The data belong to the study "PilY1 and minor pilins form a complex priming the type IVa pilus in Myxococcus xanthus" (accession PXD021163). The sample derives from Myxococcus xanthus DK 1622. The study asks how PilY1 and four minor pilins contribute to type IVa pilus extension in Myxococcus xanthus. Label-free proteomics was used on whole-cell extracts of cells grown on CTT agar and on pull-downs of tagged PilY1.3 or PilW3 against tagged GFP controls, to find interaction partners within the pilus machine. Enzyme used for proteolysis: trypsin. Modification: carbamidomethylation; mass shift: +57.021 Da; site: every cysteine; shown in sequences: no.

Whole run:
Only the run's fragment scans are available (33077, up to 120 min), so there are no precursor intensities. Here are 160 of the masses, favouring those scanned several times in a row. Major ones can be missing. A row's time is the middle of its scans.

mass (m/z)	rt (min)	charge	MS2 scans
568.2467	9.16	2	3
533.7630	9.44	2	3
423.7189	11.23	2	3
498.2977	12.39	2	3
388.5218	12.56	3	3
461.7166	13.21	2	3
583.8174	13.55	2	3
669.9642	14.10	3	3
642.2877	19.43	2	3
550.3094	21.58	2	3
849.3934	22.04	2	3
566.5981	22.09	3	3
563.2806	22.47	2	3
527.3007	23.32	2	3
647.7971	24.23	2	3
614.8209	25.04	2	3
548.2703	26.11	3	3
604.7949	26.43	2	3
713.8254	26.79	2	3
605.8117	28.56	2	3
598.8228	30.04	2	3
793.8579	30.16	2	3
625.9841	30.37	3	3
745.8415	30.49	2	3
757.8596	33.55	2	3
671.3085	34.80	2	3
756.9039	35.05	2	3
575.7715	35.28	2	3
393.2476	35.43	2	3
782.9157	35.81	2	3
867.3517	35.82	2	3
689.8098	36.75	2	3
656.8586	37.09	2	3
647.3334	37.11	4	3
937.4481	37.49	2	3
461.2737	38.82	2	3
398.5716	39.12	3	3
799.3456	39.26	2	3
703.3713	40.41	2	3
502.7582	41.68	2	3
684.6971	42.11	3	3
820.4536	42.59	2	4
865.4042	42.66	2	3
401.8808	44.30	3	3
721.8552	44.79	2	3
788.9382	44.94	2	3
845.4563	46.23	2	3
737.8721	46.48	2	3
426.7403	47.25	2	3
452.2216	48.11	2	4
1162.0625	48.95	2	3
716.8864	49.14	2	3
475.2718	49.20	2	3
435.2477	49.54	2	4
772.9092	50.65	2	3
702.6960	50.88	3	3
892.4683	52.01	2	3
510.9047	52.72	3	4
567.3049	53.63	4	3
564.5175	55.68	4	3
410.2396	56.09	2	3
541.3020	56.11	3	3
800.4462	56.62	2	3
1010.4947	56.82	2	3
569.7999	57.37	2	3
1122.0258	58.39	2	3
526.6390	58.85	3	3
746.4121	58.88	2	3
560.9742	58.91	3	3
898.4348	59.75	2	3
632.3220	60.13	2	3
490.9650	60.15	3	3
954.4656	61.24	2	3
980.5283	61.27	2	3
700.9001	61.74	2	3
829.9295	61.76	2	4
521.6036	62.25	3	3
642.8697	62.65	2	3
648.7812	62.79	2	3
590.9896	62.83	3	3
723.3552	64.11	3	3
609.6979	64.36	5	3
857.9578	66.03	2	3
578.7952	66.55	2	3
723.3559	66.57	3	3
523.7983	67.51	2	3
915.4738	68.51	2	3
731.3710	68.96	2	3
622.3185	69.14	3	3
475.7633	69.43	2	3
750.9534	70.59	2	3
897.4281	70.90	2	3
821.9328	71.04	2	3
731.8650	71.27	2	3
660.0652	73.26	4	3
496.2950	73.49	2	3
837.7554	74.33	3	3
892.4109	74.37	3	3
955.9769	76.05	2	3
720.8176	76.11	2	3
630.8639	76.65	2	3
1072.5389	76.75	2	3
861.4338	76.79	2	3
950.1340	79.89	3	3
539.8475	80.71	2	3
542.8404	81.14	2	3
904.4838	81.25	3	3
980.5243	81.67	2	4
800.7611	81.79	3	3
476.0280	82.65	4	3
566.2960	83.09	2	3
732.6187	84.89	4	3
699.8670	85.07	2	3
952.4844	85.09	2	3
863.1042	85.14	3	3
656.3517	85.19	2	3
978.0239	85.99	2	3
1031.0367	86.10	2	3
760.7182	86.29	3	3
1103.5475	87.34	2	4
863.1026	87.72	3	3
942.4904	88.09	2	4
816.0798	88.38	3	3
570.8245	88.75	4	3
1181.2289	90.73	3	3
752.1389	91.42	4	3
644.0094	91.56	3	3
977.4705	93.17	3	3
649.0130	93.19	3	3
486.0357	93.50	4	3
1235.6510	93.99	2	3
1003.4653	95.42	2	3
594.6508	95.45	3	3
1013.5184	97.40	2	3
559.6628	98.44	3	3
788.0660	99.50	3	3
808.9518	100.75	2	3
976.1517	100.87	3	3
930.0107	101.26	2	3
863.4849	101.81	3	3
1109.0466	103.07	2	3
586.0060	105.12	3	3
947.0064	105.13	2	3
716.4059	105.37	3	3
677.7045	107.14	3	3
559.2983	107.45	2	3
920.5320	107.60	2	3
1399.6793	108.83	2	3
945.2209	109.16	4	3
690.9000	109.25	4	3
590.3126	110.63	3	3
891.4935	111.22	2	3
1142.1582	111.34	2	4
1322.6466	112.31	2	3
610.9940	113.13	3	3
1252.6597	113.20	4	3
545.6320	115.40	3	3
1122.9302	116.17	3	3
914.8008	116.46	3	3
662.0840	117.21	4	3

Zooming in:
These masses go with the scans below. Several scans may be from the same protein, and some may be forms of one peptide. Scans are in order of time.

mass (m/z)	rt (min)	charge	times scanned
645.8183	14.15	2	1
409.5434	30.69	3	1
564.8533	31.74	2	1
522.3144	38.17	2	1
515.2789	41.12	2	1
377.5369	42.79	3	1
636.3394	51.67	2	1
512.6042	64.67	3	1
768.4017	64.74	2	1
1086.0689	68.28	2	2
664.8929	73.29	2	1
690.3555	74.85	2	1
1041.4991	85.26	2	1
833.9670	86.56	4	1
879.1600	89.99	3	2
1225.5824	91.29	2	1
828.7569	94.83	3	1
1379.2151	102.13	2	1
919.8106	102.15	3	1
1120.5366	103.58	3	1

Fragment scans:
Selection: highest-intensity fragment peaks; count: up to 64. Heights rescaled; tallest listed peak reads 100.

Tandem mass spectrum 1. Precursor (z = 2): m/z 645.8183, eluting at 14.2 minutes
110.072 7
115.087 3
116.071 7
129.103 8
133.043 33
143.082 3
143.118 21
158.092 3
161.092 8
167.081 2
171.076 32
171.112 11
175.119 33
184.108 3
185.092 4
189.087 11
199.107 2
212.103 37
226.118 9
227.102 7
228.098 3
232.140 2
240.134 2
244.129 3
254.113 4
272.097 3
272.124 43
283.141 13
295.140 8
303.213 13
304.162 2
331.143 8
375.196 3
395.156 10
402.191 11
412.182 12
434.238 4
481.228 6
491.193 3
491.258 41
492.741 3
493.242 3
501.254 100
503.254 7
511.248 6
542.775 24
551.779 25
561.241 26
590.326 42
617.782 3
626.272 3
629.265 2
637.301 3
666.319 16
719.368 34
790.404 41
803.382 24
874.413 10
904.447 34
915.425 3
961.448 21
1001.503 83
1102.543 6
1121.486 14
Possible identities:
1. STTPNAEVGSATR	99%
Annotation:
  158.092 y1-NH3
  161.092 a2
  171.076 b2-H2O
  175.119 y1
  184.108 internal PN-CO
  189.087 b2
  199.107 internal TP
  212.103 internal PN
  226.118 internal VGS-H2O
  244.129 internal VGS
  272.124 b3-H2O
  283.141 internal PNA
  412.182 internal PNAE
  434.238 y4
  491.258 y5
  492.741 y10-NH3++
  493.242 y10-NH3++ iso1
  501.254 y10++
  511.248 internal PNAEV
  542.775 y11-H2O++
  551.779 y11++
  590.326 y6
  637.301 p-NH3++
  719.368 y7
  790.404 y8
  904.447 y9
  1001.503 y10
  1102.543 y11
Probably mixed in: GLCSAHYQAER (2+, m/z 646.30): b2 171.112, y2 304.162, b3 331.143, y3 375.196, y4 503.254, b6 626.272, y5 666.319, y6 803.382, y7 874.413, y8 961.448, y9 1121.486

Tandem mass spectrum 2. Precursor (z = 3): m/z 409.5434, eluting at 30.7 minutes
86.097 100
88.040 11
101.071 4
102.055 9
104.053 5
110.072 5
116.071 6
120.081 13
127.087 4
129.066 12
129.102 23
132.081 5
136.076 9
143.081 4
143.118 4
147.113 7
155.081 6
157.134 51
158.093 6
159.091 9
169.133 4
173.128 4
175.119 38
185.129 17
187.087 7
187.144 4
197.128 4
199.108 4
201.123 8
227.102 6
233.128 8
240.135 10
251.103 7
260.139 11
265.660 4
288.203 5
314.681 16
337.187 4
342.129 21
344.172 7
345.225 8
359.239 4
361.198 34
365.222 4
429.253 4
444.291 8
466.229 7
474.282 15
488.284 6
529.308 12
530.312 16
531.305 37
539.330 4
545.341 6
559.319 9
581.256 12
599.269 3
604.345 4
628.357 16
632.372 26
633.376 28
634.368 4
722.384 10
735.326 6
Possible identities:
1. EKPEDPGIWR	99%
Annotation:
  86.097 imm(L/I)
  88.040 imm(D)
  102.055 a1
  127.087 internal PG-CO
  155.081 internal PG
  158.093 y1-NH3
  159.091 imm(W)
  175.119 y1
  199.108 internal PE-CO
  227.102 internal PE
  240.135 b2-H2O
  314.681 y5++
  337.187 b3-H2O
  342.129 internal PED
  344.172 y2-NH3
  361.198 y2
  466.229 b4-H2O
  474.282 y3
  531.305 y4
  581.256 b5-H2O
  599.269 b5
  628.357 y5
  735.326 b7-H2O

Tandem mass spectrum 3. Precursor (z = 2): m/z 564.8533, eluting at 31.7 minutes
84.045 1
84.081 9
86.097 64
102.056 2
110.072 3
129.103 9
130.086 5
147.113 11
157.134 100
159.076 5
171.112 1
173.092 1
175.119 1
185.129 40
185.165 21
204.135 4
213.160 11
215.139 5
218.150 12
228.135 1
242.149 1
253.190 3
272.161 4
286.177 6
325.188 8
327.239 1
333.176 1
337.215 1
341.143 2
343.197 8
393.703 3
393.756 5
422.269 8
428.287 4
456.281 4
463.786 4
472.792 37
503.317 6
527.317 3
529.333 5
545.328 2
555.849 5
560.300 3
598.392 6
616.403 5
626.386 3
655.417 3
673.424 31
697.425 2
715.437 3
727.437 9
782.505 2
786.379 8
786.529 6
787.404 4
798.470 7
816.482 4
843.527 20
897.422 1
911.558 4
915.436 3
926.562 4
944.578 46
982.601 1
Possible identities:
1. LAKETAAILAK	90%
2. LAKTEAAILAK	10%
The peaks leave doubt about the order of one residue pair.
Annotation (top candidate):
  84.045 imm(E-H2O)
  84.081 imm(K-NH3)
  86.097 imm(L/I)
  102.056 imm(E)
  129.103 y1-H2O
  130.086 y1-NH3
  147.113 y1
  157.134 a2
  173.092 internal TA
  185.129 b2
  218.150 y2
  272.161 b5++
  343.197 b7++
  456.281 b9++
  463.786 y9-H2O++
  472.792 y9++
  555.849 p-H2O++
  798.470 b8
  816.482 y8
  911.558 b9
  926.562 y9-H2O
  944.578 y9
  982.601 b10

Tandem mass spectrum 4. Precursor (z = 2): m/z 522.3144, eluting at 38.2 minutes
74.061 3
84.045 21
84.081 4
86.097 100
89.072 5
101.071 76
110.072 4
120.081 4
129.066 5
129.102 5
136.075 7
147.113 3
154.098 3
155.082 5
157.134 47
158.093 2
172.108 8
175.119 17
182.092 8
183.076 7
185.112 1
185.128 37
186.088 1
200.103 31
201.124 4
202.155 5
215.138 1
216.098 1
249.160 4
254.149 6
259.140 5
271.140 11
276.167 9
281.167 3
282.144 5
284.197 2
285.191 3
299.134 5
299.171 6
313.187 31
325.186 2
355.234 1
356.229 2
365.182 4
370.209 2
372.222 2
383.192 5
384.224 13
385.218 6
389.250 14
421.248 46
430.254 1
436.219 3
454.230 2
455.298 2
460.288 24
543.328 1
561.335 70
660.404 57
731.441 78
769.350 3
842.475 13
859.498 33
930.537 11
Possible identities:
1. LAQAVTALTR	99%
Annotation:
  74.061 imm(T)
  84.045 imm(Q-NH3)
  86.097 imm(L/I)
  101.071 imm(Q)
  157.134 a2
  158.093 y1-NH3
  172.108 internal AQ-CO
  175.119 y1
  185.128 b2
  200.103 internal AQ
  201.124 internal VT
  215.138 internal LT
  259.140 y2-NH3
  271.140 internal AQA
  276.167 y2
  285.191 a3
  299.171 internal QAV
  313.187 b3
  356.229 a4
  370.209 internal AQAV
  372.222 y3-NH3
  384.224 b4
  389.250 y3
  421.248 y8-H2O++
  430.254 y8++
  460.288 y4
  543.328 y5-H2O
  561.335 y5
  660.404 y6
  731.441 y7
  842.475 y8-NH3
  859.498 y8
  930.537 y9

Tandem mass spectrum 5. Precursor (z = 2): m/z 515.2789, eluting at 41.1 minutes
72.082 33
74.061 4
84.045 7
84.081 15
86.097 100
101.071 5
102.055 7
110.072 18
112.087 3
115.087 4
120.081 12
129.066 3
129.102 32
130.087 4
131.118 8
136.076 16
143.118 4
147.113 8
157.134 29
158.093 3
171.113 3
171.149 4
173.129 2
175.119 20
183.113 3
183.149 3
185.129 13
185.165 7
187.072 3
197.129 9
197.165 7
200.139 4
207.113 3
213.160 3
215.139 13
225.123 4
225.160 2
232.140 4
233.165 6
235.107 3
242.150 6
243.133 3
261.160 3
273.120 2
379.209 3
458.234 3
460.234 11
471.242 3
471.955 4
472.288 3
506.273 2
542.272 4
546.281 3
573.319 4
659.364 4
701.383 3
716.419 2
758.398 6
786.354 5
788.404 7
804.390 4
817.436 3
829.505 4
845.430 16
Possible identities:
1. ALSGGALPGMR	99%
Annotation:
  86.097 imm(L/I)
  112.087 imm(R-NH3)
  157.134 a2
  158.093 y1-NH3
  175.119 y1
  185.129 b2
  242.150 internal GAL
  273.120 internal SGGA
  460.234 y4
  506.273 p-H2O++
  573.319 y5
  701.383 y7
  758.398 y8
  845.430 y9

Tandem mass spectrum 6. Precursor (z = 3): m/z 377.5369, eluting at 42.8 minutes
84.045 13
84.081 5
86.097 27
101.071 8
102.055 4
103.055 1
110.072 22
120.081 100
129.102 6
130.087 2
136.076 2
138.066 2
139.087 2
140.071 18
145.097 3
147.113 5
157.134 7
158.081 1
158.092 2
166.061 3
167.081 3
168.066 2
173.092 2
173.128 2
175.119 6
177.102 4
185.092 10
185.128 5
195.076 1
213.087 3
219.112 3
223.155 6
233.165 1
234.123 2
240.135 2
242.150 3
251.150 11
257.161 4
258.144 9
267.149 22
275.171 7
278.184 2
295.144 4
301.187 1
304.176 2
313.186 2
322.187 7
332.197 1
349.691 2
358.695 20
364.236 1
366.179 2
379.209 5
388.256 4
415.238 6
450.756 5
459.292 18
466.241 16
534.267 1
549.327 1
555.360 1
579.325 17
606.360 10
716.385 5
Possible identities:
1. ETALHLSGFR	99%
Annotation:
  84.045 imm(E-H2O)
  86.097 imm(L/I)
  102.055 a1
  110.072 imm(H)
  120.081 imm(F)
  145.097 internal TA-CO
  157.134 internal AL-CO
  158.092 y1-NH3
  173.092 internal TA
  175.119 y1
  185.128 internal AL
  213.087 b2-H2O
  223.155 internal LH-CO
  240.135 internal LSG-H2O
  251.150 internal LH
  258.144 internal LSG
  304.176 y2-H2O
  322.187 y2
  349.691 y6-H2O++
  358.695 y6++
  364.236 internal LHL
  379.209 y3
  415.238 y7++
  450.756 y8++
  466.241 y4
  534.267 b5-H2O
  579.325 y5
  716.385 y6

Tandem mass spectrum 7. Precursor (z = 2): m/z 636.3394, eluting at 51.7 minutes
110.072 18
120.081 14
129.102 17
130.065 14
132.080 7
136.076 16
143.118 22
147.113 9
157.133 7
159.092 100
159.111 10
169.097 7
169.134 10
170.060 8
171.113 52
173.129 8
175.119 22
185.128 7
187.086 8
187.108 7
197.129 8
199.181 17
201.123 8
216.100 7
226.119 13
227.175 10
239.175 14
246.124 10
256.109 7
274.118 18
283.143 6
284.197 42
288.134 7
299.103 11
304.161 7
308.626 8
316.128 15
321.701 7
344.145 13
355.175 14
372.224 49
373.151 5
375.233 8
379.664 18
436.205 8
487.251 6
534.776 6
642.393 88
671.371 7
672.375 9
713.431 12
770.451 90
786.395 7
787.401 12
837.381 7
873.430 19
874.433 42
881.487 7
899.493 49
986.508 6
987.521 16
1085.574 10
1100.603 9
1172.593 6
Possible identities:
1. VSWEGAPAVTVR	99%
Annotation:
  143.118 internal AV-CO
  159.092 imm(W)
  159.111 a2
  169.097 b2-H2O
  171.113 internal AV
  173.129 internal VT-CO
  175.119 y1
  187.108 b2
  201.123 internal VT
  226.119 internal GAP
  246.124 internal SW-CO
  256.109 internal SW-H2O
  274.118 internal SW
  288.134 internal WE-CO
  316.128 internal WE
  321.701 y6++
  355.175 b3-H2O
  373.151 internal WEG
  375.233 y3
  534.776 y10-NH3++
  642.393 y6
  713.431 y7
  770.451 y8
  881.487 y9-H2O
  899.493 y9
  1085.574 y10

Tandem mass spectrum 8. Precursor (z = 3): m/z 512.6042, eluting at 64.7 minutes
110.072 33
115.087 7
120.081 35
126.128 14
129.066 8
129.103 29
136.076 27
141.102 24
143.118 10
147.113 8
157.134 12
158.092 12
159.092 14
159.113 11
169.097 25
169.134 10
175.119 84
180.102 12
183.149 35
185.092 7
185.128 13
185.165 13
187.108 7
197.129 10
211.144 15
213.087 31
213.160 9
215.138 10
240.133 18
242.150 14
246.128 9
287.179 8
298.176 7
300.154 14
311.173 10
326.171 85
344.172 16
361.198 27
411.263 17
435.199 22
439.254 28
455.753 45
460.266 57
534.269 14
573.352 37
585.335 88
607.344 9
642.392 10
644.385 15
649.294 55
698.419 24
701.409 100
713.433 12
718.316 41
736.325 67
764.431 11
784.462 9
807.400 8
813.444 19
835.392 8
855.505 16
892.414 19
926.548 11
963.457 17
Possible identities:
1. RYDVDSVGAIVWR	99%
Annotation:
  129.066 internal GA
  136.076 imm(Y)
  157.134 internal AI-CO
  158.092 y1-NH3
  159.092 imm(W)
  159.113 internal SV-CO
  169.097 internal SV-H2O
  175.119 y1
  185.128 internal AI
  185.165 internal IV-CO
  187.108 internal SV
  213.160 internal IV
  242.150 internal GAI
  287.179 y4++
  344.172 y2-NH3
  361.198 y2
  435.199 b3
  460.266 y3
  534.269 b4
  573.352 y4
  644.385 y5
  649.294 b5
  701.409 y6
  718.316 b6-H2O
  736.325 b6
  807.400 a7
  835.392 b7
  892.414 b8
  963.457 b9

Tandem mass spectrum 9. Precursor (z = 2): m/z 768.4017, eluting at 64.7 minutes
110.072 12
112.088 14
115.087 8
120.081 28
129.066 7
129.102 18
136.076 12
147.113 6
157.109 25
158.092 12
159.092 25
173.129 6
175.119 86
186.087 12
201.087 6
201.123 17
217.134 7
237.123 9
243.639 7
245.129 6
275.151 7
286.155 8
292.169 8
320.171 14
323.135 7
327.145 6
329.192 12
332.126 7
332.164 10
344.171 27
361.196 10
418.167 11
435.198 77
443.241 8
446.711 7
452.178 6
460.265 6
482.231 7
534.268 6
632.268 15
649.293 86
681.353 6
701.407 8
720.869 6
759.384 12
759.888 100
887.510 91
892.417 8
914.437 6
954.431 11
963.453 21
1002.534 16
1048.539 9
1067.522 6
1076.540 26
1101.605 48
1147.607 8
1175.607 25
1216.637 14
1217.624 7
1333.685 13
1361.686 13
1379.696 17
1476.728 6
The same neutral mass as scan 8, at another charge and at about the same time. The peaks in common include that scan's b4, b5, b8, b9, y1, y2, y3 and y6.
Possible identities:
1. RYDVDSVGAIVWR	99%
Annotation:
  112.088 imm(R-NH3)
  129.066 internal GA
  136.076 imm(Y)
  157.109 y1-H2O
  158.092 y1-NH3
  159.092 imm(W)
  175.119 y1
  286.155 internal VW
  320.171 b2
  344.171 y2-NH3
  361.196 y2
  418.167 b3-NH3
  435.198 b3
  443.241 y3-NH3
  446.711 b8++
  460.265 y3
  482.231 b9++
  534.268 b4
  632.268 b5-NH3
  649.293 b5
  681.353 b12++
  701.407 y6
  759.888 p-NH3++
  887.510 y8
  892.417 b8
  963.453 b9
  1002.534 y9
  1048.539 a10
  1076.540 b10
  1101.605 y10
  1147.607 a11
  1175.607 b11
  1216.637 y11
  1333.685 a12
  1361.686 b12
  1379.696 y12

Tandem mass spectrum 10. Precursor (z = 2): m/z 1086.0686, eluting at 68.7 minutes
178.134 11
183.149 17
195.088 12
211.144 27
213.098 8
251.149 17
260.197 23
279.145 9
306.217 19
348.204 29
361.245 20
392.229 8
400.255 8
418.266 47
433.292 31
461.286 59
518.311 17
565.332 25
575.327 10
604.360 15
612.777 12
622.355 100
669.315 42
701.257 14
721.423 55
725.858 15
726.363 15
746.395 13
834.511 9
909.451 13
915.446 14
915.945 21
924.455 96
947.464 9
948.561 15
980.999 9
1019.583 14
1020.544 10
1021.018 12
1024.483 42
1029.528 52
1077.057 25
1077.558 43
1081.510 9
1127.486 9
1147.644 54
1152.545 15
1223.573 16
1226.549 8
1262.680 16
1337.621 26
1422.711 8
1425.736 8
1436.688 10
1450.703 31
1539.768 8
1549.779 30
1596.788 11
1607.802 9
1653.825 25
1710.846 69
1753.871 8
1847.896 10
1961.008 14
Possible identities:
1. IPIHGGGNYDGAANIVGFGTLK	99%
Annotation:
  183.149 a2
  195.088 internal HG
  211.144 b2
  251.149 internal IH
  260.197 y2
  306.217 b3-H2O
  348.204 internal PIH
  361.245 y3
  400.255 y4-H2O
  418.266 y4
  433.292 a4
  461.286 b4
  518.311 b5
  565.332 y5
  575.327 b6
  622.355 y6
  669.315 b14++
  721.423 y7
  725.858 b15++
  726.363 b15++ iso1
  746.395 b8
  834.511 y8
  909.451 b9
  915.446 y19-H2O++
  915.945 y19-NH3++
  924.455 y19++
  947.464 b20-H2O++
  948.561 y9
  980.999 y20++
  1019.583 y10
  1021.018 y21-NH3++
  1024.483 b10
  1029.528 y21++
  1077.057 p-H2O++
  1077.558 p-NH3++
  1081.510 b11
  1147.644 y12
  1152.545 b12
  1223.573 b13
  1262.680 y13
  1337.621 b14
  1422.711 a15
  1425.736 y14
  1450.703 b15
  1539.768 y15
  1549.779 b16
  1596.788 y16
  1653.825 y17
  1710.846 y18
  1753.871 b18
  1847.896 y19
  1961.008 y20

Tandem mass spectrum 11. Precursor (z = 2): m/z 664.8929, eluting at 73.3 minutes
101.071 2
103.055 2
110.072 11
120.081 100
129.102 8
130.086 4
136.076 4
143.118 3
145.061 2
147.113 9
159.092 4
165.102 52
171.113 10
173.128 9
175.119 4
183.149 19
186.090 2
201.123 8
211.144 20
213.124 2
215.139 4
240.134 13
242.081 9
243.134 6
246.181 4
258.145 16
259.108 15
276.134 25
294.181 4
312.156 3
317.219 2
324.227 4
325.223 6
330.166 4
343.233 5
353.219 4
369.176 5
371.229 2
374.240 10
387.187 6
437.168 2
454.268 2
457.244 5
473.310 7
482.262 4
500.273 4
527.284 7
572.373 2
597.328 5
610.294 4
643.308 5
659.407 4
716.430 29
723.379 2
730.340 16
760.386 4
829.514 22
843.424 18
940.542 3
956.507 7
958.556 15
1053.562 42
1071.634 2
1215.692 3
Possible identities:
1. LGSLELGSVVGAVK	99%
Annotation:
  129.102 y1-H2O
  130.086 y1-NH3
  143.118 a2
  147.113 y1
  171.113 b2
  240.134 b3-H2O
  246.181 y2
  258.145 b3
  312.156 internal SLE-H2O
  317.219 y3
  330.166 internal SLE
  343.233 a4
  353.219 b4-H2O
  371.229 b4
  374.240 y4
  387.187 internal GSLE
  473.310 y5
  482.262 b5-H2O
  500.273 b5
  572.373 y6
  659.407 y7
  716.430 y8
  829.514 y9
  940.542 y10-H2O
  958.556 y10
  1071.634 y11
  1215.692 y13
Probably mixed in: FQPLISGEYFK (2+, m/z 664.85): b2 276.134, y2 294.181, y3 457.244, y5 643.308, y6 730.340, y7 843.424, y8 956.507, y9 1053.562

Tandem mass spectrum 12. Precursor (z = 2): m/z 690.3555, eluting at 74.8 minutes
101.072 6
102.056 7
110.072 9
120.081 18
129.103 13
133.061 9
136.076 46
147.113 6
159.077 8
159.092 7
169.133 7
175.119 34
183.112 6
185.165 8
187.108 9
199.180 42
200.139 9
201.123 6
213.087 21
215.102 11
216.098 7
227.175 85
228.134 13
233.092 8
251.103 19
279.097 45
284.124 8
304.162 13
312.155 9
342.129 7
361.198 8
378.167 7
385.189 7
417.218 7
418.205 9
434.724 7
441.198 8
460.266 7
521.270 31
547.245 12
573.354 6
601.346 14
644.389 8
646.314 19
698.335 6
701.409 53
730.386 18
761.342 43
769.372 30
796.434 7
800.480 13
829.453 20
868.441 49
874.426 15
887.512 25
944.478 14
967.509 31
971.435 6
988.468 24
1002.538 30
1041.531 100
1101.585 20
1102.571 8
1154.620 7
Compared with scan 9, the neutral mass is about 156.09 Da lighter. Recurring here: that scan's y1, y2, y3, y6, y8 and y9. Moved by the same mass: scan 9's b4 to 378.167 (b3 here).
Possible identities:
1. YDVDSVGAIVWR	90%
Annotation:
  136.076 imm(Y)
  159.092 imm(W)
  175.119 y1
  228.134 internal VGA
  251.103 a2
  279.097 b2
  361.198 y2
  378.167 b3
  460.266 y3
  573.354 y4
  644.389 y5
  701.409 y6
  800.480 y7
  887.512 y8
  1002.538 y9
Probably mixed in: ILIPDVEAINAGR (2+, m/z 690.90): b2 227.175, y4 417.218, y6 601.346, y7 730.386, y8 829.453, y9 944.478, y10 1041.531, y11 1154.620

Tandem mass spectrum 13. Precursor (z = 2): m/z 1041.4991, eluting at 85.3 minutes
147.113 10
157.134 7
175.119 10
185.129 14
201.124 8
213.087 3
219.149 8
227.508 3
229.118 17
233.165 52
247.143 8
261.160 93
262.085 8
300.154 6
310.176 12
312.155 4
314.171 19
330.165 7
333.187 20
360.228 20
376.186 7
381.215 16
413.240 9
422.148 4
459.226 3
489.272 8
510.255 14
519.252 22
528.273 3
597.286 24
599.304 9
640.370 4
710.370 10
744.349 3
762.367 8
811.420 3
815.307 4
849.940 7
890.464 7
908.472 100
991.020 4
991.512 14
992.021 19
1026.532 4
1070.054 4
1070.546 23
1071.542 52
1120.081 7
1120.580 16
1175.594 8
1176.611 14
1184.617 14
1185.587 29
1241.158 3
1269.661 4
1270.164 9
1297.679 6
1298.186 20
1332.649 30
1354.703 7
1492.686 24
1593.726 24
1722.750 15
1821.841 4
Possible identities:
1. LFVETCFNYPTLSEAYK	99%
Annotation:
  147.113 y1
  201.124 internal LS
  219.149 internal FV-CO
  229.118 internal VE
  233.165 a2
  247.143 internal FV
  261.160 b2
  262.085 internal TC
  310.176 y2
  312.155 internal VET-H2O
  330.165 internal VET
  360.228 b3
  376.186 internal FVE
  381.215 y3
  422.148 internal CFN
  489.272 b4
  510.255 y4
  597.286 y5
  599.304 internal PTLSEA
  710.370 y6
  811.420 y7
  890.464 y8-H2O
  908.472 y8
  1071.542 y9
  1185.587 y10
  1332.649 y11
  1492.686 y12
  1593.726 y13
  1722.750 y14
  1821.841 y15

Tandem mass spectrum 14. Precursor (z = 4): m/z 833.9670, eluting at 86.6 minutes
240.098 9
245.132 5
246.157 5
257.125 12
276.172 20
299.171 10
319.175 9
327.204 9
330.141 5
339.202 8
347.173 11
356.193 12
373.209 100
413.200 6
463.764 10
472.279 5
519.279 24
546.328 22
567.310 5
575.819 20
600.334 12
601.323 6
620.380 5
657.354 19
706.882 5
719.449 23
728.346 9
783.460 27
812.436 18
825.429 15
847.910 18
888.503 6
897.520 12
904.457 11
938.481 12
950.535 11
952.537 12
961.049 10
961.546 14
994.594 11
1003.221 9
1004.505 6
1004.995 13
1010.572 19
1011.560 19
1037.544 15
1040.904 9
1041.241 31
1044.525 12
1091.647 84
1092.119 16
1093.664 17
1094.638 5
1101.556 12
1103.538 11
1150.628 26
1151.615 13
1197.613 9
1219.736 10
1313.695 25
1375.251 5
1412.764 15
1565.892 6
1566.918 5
Possible identities:
1. VLNSAGRNPQLYVQQVGAAFKPPLALGAVPEK	90%
Annotation:
  257.125 internal QQ
  276.172 internal FK
  299.171 internal VGAA
  327.204 b3
  330.141 internal NSAG
  339.202 internal PQL
  347.173 internal GAAF
  356.193 internal VQQ
  373.209 y3
  472.279 y4
  519.279 b10++
  546.328 y11++
  567.310 b11-NH3++
  575.819 b11++
  600.334 y6
  657.354 b12++
  706.882 b13++
  783.460 y16++
  812.436 b8
  888.503 y18-NH3++
  952.537 y19-NH3++
  961.049 y19++
  961.546 y19++ iso1
  994.594 y10
  1010.572 y20++
  1037.544 b10
  1040.904 y30+++
  1041.241 y30+++ iso1
  1091.647 y11
  1092.119 y21++
  1150.628 b11
  1219.736 y12
  1313.695 b12
  1412.764 b13
  1565.892 y16

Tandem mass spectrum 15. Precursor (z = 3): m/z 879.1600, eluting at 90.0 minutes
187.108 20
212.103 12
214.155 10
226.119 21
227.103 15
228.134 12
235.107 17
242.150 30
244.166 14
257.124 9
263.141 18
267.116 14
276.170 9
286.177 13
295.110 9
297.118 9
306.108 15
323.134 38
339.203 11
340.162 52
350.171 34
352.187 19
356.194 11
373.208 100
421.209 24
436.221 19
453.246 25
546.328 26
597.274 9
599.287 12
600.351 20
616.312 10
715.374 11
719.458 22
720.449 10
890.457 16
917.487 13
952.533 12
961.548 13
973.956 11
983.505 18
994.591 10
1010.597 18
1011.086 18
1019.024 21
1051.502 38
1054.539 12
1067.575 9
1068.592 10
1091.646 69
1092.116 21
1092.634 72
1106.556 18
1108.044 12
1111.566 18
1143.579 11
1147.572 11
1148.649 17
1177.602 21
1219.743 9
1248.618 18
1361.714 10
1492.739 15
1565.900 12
Compared with scan 14, the neutral mass is about 697.38 Da lighter. Recurring here: scan 14's y3, y10, y11, y11++, y12, y16 and y21++. Shifted by that mass: scan 14's b10 to 340.162 (b3 here), b11 to 453.246 (b4 here), b12 to 616.312 (b5 here), b13 to 715.374 (b6 here).
Possible identities:
1. NPQLYVQQVGAAFKPPLALGAVPEK	90%
Annotation:
  187.108 y3++
  212.103 b2
  214.155 internal QL-CO
  226.119 internal PQ
  227.103 internal PE
  228.134 internal VQ
  242.150 internal QL
  257.124 internal QQ
  263.141 internal YV
  276.170 internal FK
  323.134 b3-NH3
  339.203 internal PQL
  340.162 b3
  356.194 internal VQQ
  373.208 y3
  436.221 b4-NH3
  453.246 b4
  546.328 y11++
  599.287 b5-NH3
  616.312 b5
  715.374 b6
  952.533 y19-NH3++
  994.591 y10
  1010.597 y20++
  1091.646 y11
  1092.116 y21++
  1148.649 y22++
  1219.743 y12
  1565.900 y16
Probably mixed in: SVYAIGVDSDQSHVAPDAILTSMMK (3+, m/z 879.10): b3 350.171, b4 421.209, y5 597.274, y10 1106.556, y11 1177.602

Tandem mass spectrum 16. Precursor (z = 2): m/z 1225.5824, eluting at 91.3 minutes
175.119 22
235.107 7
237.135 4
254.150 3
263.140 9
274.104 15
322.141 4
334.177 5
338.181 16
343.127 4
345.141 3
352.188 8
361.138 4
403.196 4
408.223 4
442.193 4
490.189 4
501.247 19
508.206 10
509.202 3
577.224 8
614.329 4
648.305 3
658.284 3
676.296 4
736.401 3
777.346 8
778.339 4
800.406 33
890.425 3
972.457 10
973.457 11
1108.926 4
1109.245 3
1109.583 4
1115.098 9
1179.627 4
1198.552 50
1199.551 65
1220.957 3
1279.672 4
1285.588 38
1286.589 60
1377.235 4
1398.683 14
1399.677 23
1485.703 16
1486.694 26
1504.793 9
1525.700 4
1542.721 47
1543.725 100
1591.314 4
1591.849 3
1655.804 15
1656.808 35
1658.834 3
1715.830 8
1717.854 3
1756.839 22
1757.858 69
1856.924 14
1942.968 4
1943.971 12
Possible identities:
1. YASGESVTLGSLSPEGDWLYYR	99%
Annotation:
  175.119 y1
  235.107 b2
  274.104 internal SGE
  322.141 b3
  338.181 y2
  345.141 internal ASGE
  361.138 internal SGES
  490.189 b5-H2O
  501.247 y3
  508.206 b5
  577.224 b6-H2O
  614.329 y4
  676.296 b7-H2O
  777.346 b8-H2O
  800.406 y5
  890.425 b9-H2O
  972.457 y7
  973.457 y7 iso1
  1198.552 y9
  1199.551 y9 iso1
  1285.588 y10
  1286.589 y10 iso1
  1398.683 y11
  1485.703 y12
  1486.694 y12 iso1
  1525.700 y13-NH3
  1542.721 y13
  1655.804 y14
  1756.839 y15
  1942.968 y17

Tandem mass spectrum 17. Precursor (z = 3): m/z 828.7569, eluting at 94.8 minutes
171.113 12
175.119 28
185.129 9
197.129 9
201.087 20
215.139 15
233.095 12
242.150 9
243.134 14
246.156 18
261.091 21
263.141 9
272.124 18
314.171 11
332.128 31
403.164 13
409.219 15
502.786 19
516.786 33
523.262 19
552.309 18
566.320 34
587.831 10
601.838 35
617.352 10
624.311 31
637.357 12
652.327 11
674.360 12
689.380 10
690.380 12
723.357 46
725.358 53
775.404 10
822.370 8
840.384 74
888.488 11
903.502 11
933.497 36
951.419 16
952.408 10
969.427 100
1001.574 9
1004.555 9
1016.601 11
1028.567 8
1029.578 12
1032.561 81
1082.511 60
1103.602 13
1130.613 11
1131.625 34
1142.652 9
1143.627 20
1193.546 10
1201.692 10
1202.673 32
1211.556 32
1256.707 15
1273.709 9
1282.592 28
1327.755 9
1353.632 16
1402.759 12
Possible identities:
1. GAWISHAPLVVAAELEDTTNYAR	98%
Annotation:
  171.113 internal VA
  175.119 y1
  201.087 internal AE
  215.139 internal EL-CO
  242.150 internal VAA
  243.134 internal EL
  246.156 y2
  272.124 internal AAE
  314.171 internal AEL
  409.219 y3
  516.786 b10++
  523.262 y4
  566.320 b11++
  601.838 b12++
  624.311 y5
  637.357 b13++
  723.357 b7
  725.358 y6
  822.370 y7-H2O
  840.384 y7
  933.497 b9
  951.419 y8-H2O
  952.408 y8-NH3
  969.427 y8
  1032.561 b10
  1082.511 y9
  1131.625 b11
  1193.546 y10-H2O
  1202.673 b12
  1211.556 y10
  1273.709 b13
  1282.592 y11
  1353.632 y12
  1402.759 b14

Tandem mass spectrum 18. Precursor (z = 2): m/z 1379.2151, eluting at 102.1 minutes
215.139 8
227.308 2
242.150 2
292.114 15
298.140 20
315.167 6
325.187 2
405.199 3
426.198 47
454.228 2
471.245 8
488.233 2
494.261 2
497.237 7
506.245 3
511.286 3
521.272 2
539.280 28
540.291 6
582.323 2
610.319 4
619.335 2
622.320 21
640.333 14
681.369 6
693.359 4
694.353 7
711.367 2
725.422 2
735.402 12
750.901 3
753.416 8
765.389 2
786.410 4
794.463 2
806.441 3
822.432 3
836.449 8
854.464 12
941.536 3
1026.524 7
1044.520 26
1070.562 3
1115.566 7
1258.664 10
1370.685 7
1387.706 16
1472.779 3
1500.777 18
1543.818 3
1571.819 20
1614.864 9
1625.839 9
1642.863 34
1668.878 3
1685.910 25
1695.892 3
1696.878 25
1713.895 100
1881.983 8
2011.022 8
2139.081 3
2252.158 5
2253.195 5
Possible identities:
1. QWRPILFTSEEIAAAPAEQITLTGD	95%
Annotation:
  215.139 internal IT
  242.150 internal QI
  292.114 y3
  298.140 internal PAE
  405.199 y4
  426.198 internal PAEQ
  471.245 b3
  488.233 y5-H2O
  506.245 y5
  539.280 internal PAEQI
  619.335 y6
  640.333 internal PAEQIT
  750.901 b12++
  786.410 b13++
  794.463 b6
  941.536 b7
  1026.524 y10-H2O
  1044.520 y10
  1115.566 y11
  1258.664 b10
  1370.685 p-NH3++
  1387.706 b11
  1472.779 a12
  1500.777 b12
  1543.818 a13
  1571.819 b13
  1614.864 a14
  1625.839 b14-NH3
  1642.863 b14
  1685.910 a15
  1695.892 b15-H2O
  1696.878 b15-NH3
  1713.895 b15
  1881.983 b17
  2011.022 b18
  2139.081 b19
  2252.158 b20

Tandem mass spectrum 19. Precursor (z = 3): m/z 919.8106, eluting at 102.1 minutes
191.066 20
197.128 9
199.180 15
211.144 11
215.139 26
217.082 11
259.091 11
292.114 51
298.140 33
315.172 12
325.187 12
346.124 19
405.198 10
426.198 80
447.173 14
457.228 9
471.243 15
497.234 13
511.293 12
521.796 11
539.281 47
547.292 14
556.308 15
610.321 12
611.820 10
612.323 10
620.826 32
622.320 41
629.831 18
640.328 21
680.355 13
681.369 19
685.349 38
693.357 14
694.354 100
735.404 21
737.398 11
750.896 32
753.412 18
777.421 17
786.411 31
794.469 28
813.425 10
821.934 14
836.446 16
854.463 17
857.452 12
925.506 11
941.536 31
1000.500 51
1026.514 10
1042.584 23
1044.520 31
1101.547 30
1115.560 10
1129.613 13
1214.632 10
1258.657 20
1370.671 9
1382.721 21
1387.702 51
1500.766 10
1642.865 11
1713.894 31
Same neutral mass as scan 18, at another charge and at about the same time. The peaks in common include scan 18's b12++, b13++, b14, b15, y3, y4, y10 and y11.
Possible identities:
1. QWRPILFTSEEIAAAPAEQITLTGD	99%
Annotation:
  191.066 y2
  197.128 internal IT-H2O
  211.144 internal PI
  215.139 internal IT
  217.082 internal SE
  259.091 internal EE
  292.114 y3
  298.140 internal PAE
  346.124 internal SEE
  405.198 y4
  426.198 internal PAEQ
  447.173 internal TSEE
  471.243 b3
  521.796 b8++
  539.281 internal PAEQI
  556.308 b9-H2O++
  620.826 b10-H2O++
  629.831 b10++
  640.328 internal PAEQIT
  685.349 b11-H2O++
  694.354 b11++
  750.896 b12++
  786.411 b13++
  794.469 b6
  813.425 b14-NH3++
  821.934 b14++
  857.452 b15++
  941.536 b7
  1026.514 y10-H2O
  1042.584 b8
  1044.520 y10
  1115.560 y11
  1129.613 b9
  1258.657 b10
  1370.671 b11-NH3
  1387.702 b11
  1642.865 b14
  1713.894 b15
Probably mixed in: LLDDPALTPQLDWWR (2+, m/z 919.98): b4 457.228, y7 1000.500, y8 1101.547, y9 1214.632, y11 1382.721

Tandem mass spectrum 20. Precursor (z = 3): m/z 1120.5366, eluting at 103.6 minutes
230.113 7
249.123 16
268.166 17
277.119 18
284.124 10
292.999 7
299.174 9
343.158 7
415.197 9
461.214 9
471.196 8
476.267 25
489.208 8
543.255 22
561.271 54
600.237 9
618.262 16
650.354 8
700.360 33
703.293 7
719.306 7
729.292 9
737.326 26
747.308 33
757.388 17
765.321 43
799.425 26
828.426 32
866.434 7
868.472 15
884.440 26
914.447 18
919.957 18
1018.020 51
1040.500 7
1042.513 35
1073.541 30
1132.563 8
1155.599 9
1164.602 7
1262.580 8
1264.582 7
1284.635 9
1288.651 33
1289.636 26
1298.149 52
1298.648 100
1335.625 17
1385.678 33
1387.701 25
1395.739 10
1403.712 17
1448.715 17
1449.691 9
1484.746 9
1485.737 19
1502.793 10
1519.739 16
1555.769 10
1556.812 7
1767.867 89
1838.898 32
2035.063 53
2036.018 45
Possible identities:
1. FESGTGWPSFTQPVAPDAVTEIQDVSHGMIR	99%
Annotation:
  230.113 internal TQ
  249.123 a2
  268.166 internal PVA
  277.119 b2
  284.124 internal APD
  476.267 y4
  561.271 internal PSFTQ
  700.360 y6
  737.326 a7
  747.308 b7-H2O
  765.321 b7
  799.425 y7
  884.440 y16++
  914.447 y8
  919.957 y17++
  1018.020 y19++
  1042.513 y9
  1073.541 y20-NH3++
  1132.563 y21++
  1155.599 y10
  1284.635 y11
  1289.636 y24-NH3++
  1298.149 y24++
  1298.648 y24++ iso1
  1385.678 y12
  1484.746 y13
  1555.769 y14
  1767.867 y16
  1838.898 y17

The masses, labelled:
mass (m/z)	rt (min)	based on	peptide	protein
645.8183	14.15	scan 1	STTPNAEVGSATR	Penicillin acylase family protein (Q1D8A6)
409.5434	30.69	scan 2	EKPEDPGIWR	Uncharacterized protein (Q1D0W3)
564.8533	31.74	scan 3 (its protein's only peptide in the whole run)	LAKETAAILAK	histidine kinase (Q1DFR1) (rests on one peptide)
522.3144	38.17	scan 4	LAQAVTALTR	Penicillin acylase family protein (Q1D8A6)
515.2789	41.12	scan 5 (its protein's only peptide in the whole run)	ALSGGALPGMR	Membrane protein (Q1D5C6) (rests on one peptide)
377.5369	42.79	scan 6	ETALHLSGFR	sthA
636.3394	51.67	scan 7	VSWEGAPAVTVR	Uncharacterized protein (Q1D0W3)
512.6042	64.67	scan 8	RYDVDSVGAIVWR	Penicillin acylase family protein (Q1D8A6)
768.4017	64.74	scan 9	RYDVDSVGAIVWR	Penicillin acylase family protein (Q1D8A6)
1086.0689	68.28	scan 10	IPIHGGGNYDGAANIVGFGTLK	Penicillin acylase family protein (Q1D8A6)
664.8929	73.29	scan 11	LGSLELGSVVGAVK	Uncharacterized protein (Q1D0W3)
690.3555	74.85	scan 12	YDVDSVGAIVWR	Penicillin acylase family protein (Q1D8A6)
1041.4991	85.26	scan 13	LFVETCFNYPTLSEAYK	sthA
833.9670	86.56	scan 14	VLNSAGRNPQLYVQQVGAAFKPPLALGAVPEK	Uncharacterized protein (Q1D0W3)
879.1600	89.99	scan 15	NPQLYVQQVGAAFKPPLALGAVPEK	Uncharacterized protein (Q1D0W3)
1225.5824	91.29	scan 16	YASGESVTLGSLSPEGDWLYYR	Uncharacterized protein (Q1D0W3)
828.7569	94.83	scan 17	GAWISHAPLVVAAELEDTTNYAR	Uncharacterized protein (Q1D0W3)
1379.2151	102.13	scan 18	QWRPILFTSEEIAAAPAEQITLTGD	Penicillin acylase family protein (Q1D8A6)
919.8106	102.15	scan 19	QWRPILFTSEEIAAAPAEQITLTGD	Penicillin acylase family protein (Q1D8A6)
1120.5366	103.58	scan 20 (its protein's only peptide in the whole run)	FESGTGWPSFTQPVAPDAVTEIQDVSHGMIR	msrB (rests on one peptide)

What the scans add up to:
- Scans 1, 4, 8, 9, 10, 12, 18 and 19: 6 peptides of Penicillin acylase family protein (MXAN_2906, Q1D8A6). These scans cover residues 609-621, 670-679, 702-736 and 799-823 of its 823 residues.
- Scans 2, 7, 11, 14, 15, 16 and 17: 7 peptides of Uncharacterized protein (MXAN_5571, Q1D0W3). These scans cover residues 126-148, 169-182, 258-279 and 283-336 of its 383 residues.
- Scans 6 and 13: 2 peptides of Soluble pyridine nucleotide transhydrogenase (sthA, Q1D9P2). These scans cover residues 55-64 and 437-453 of its 467 residues.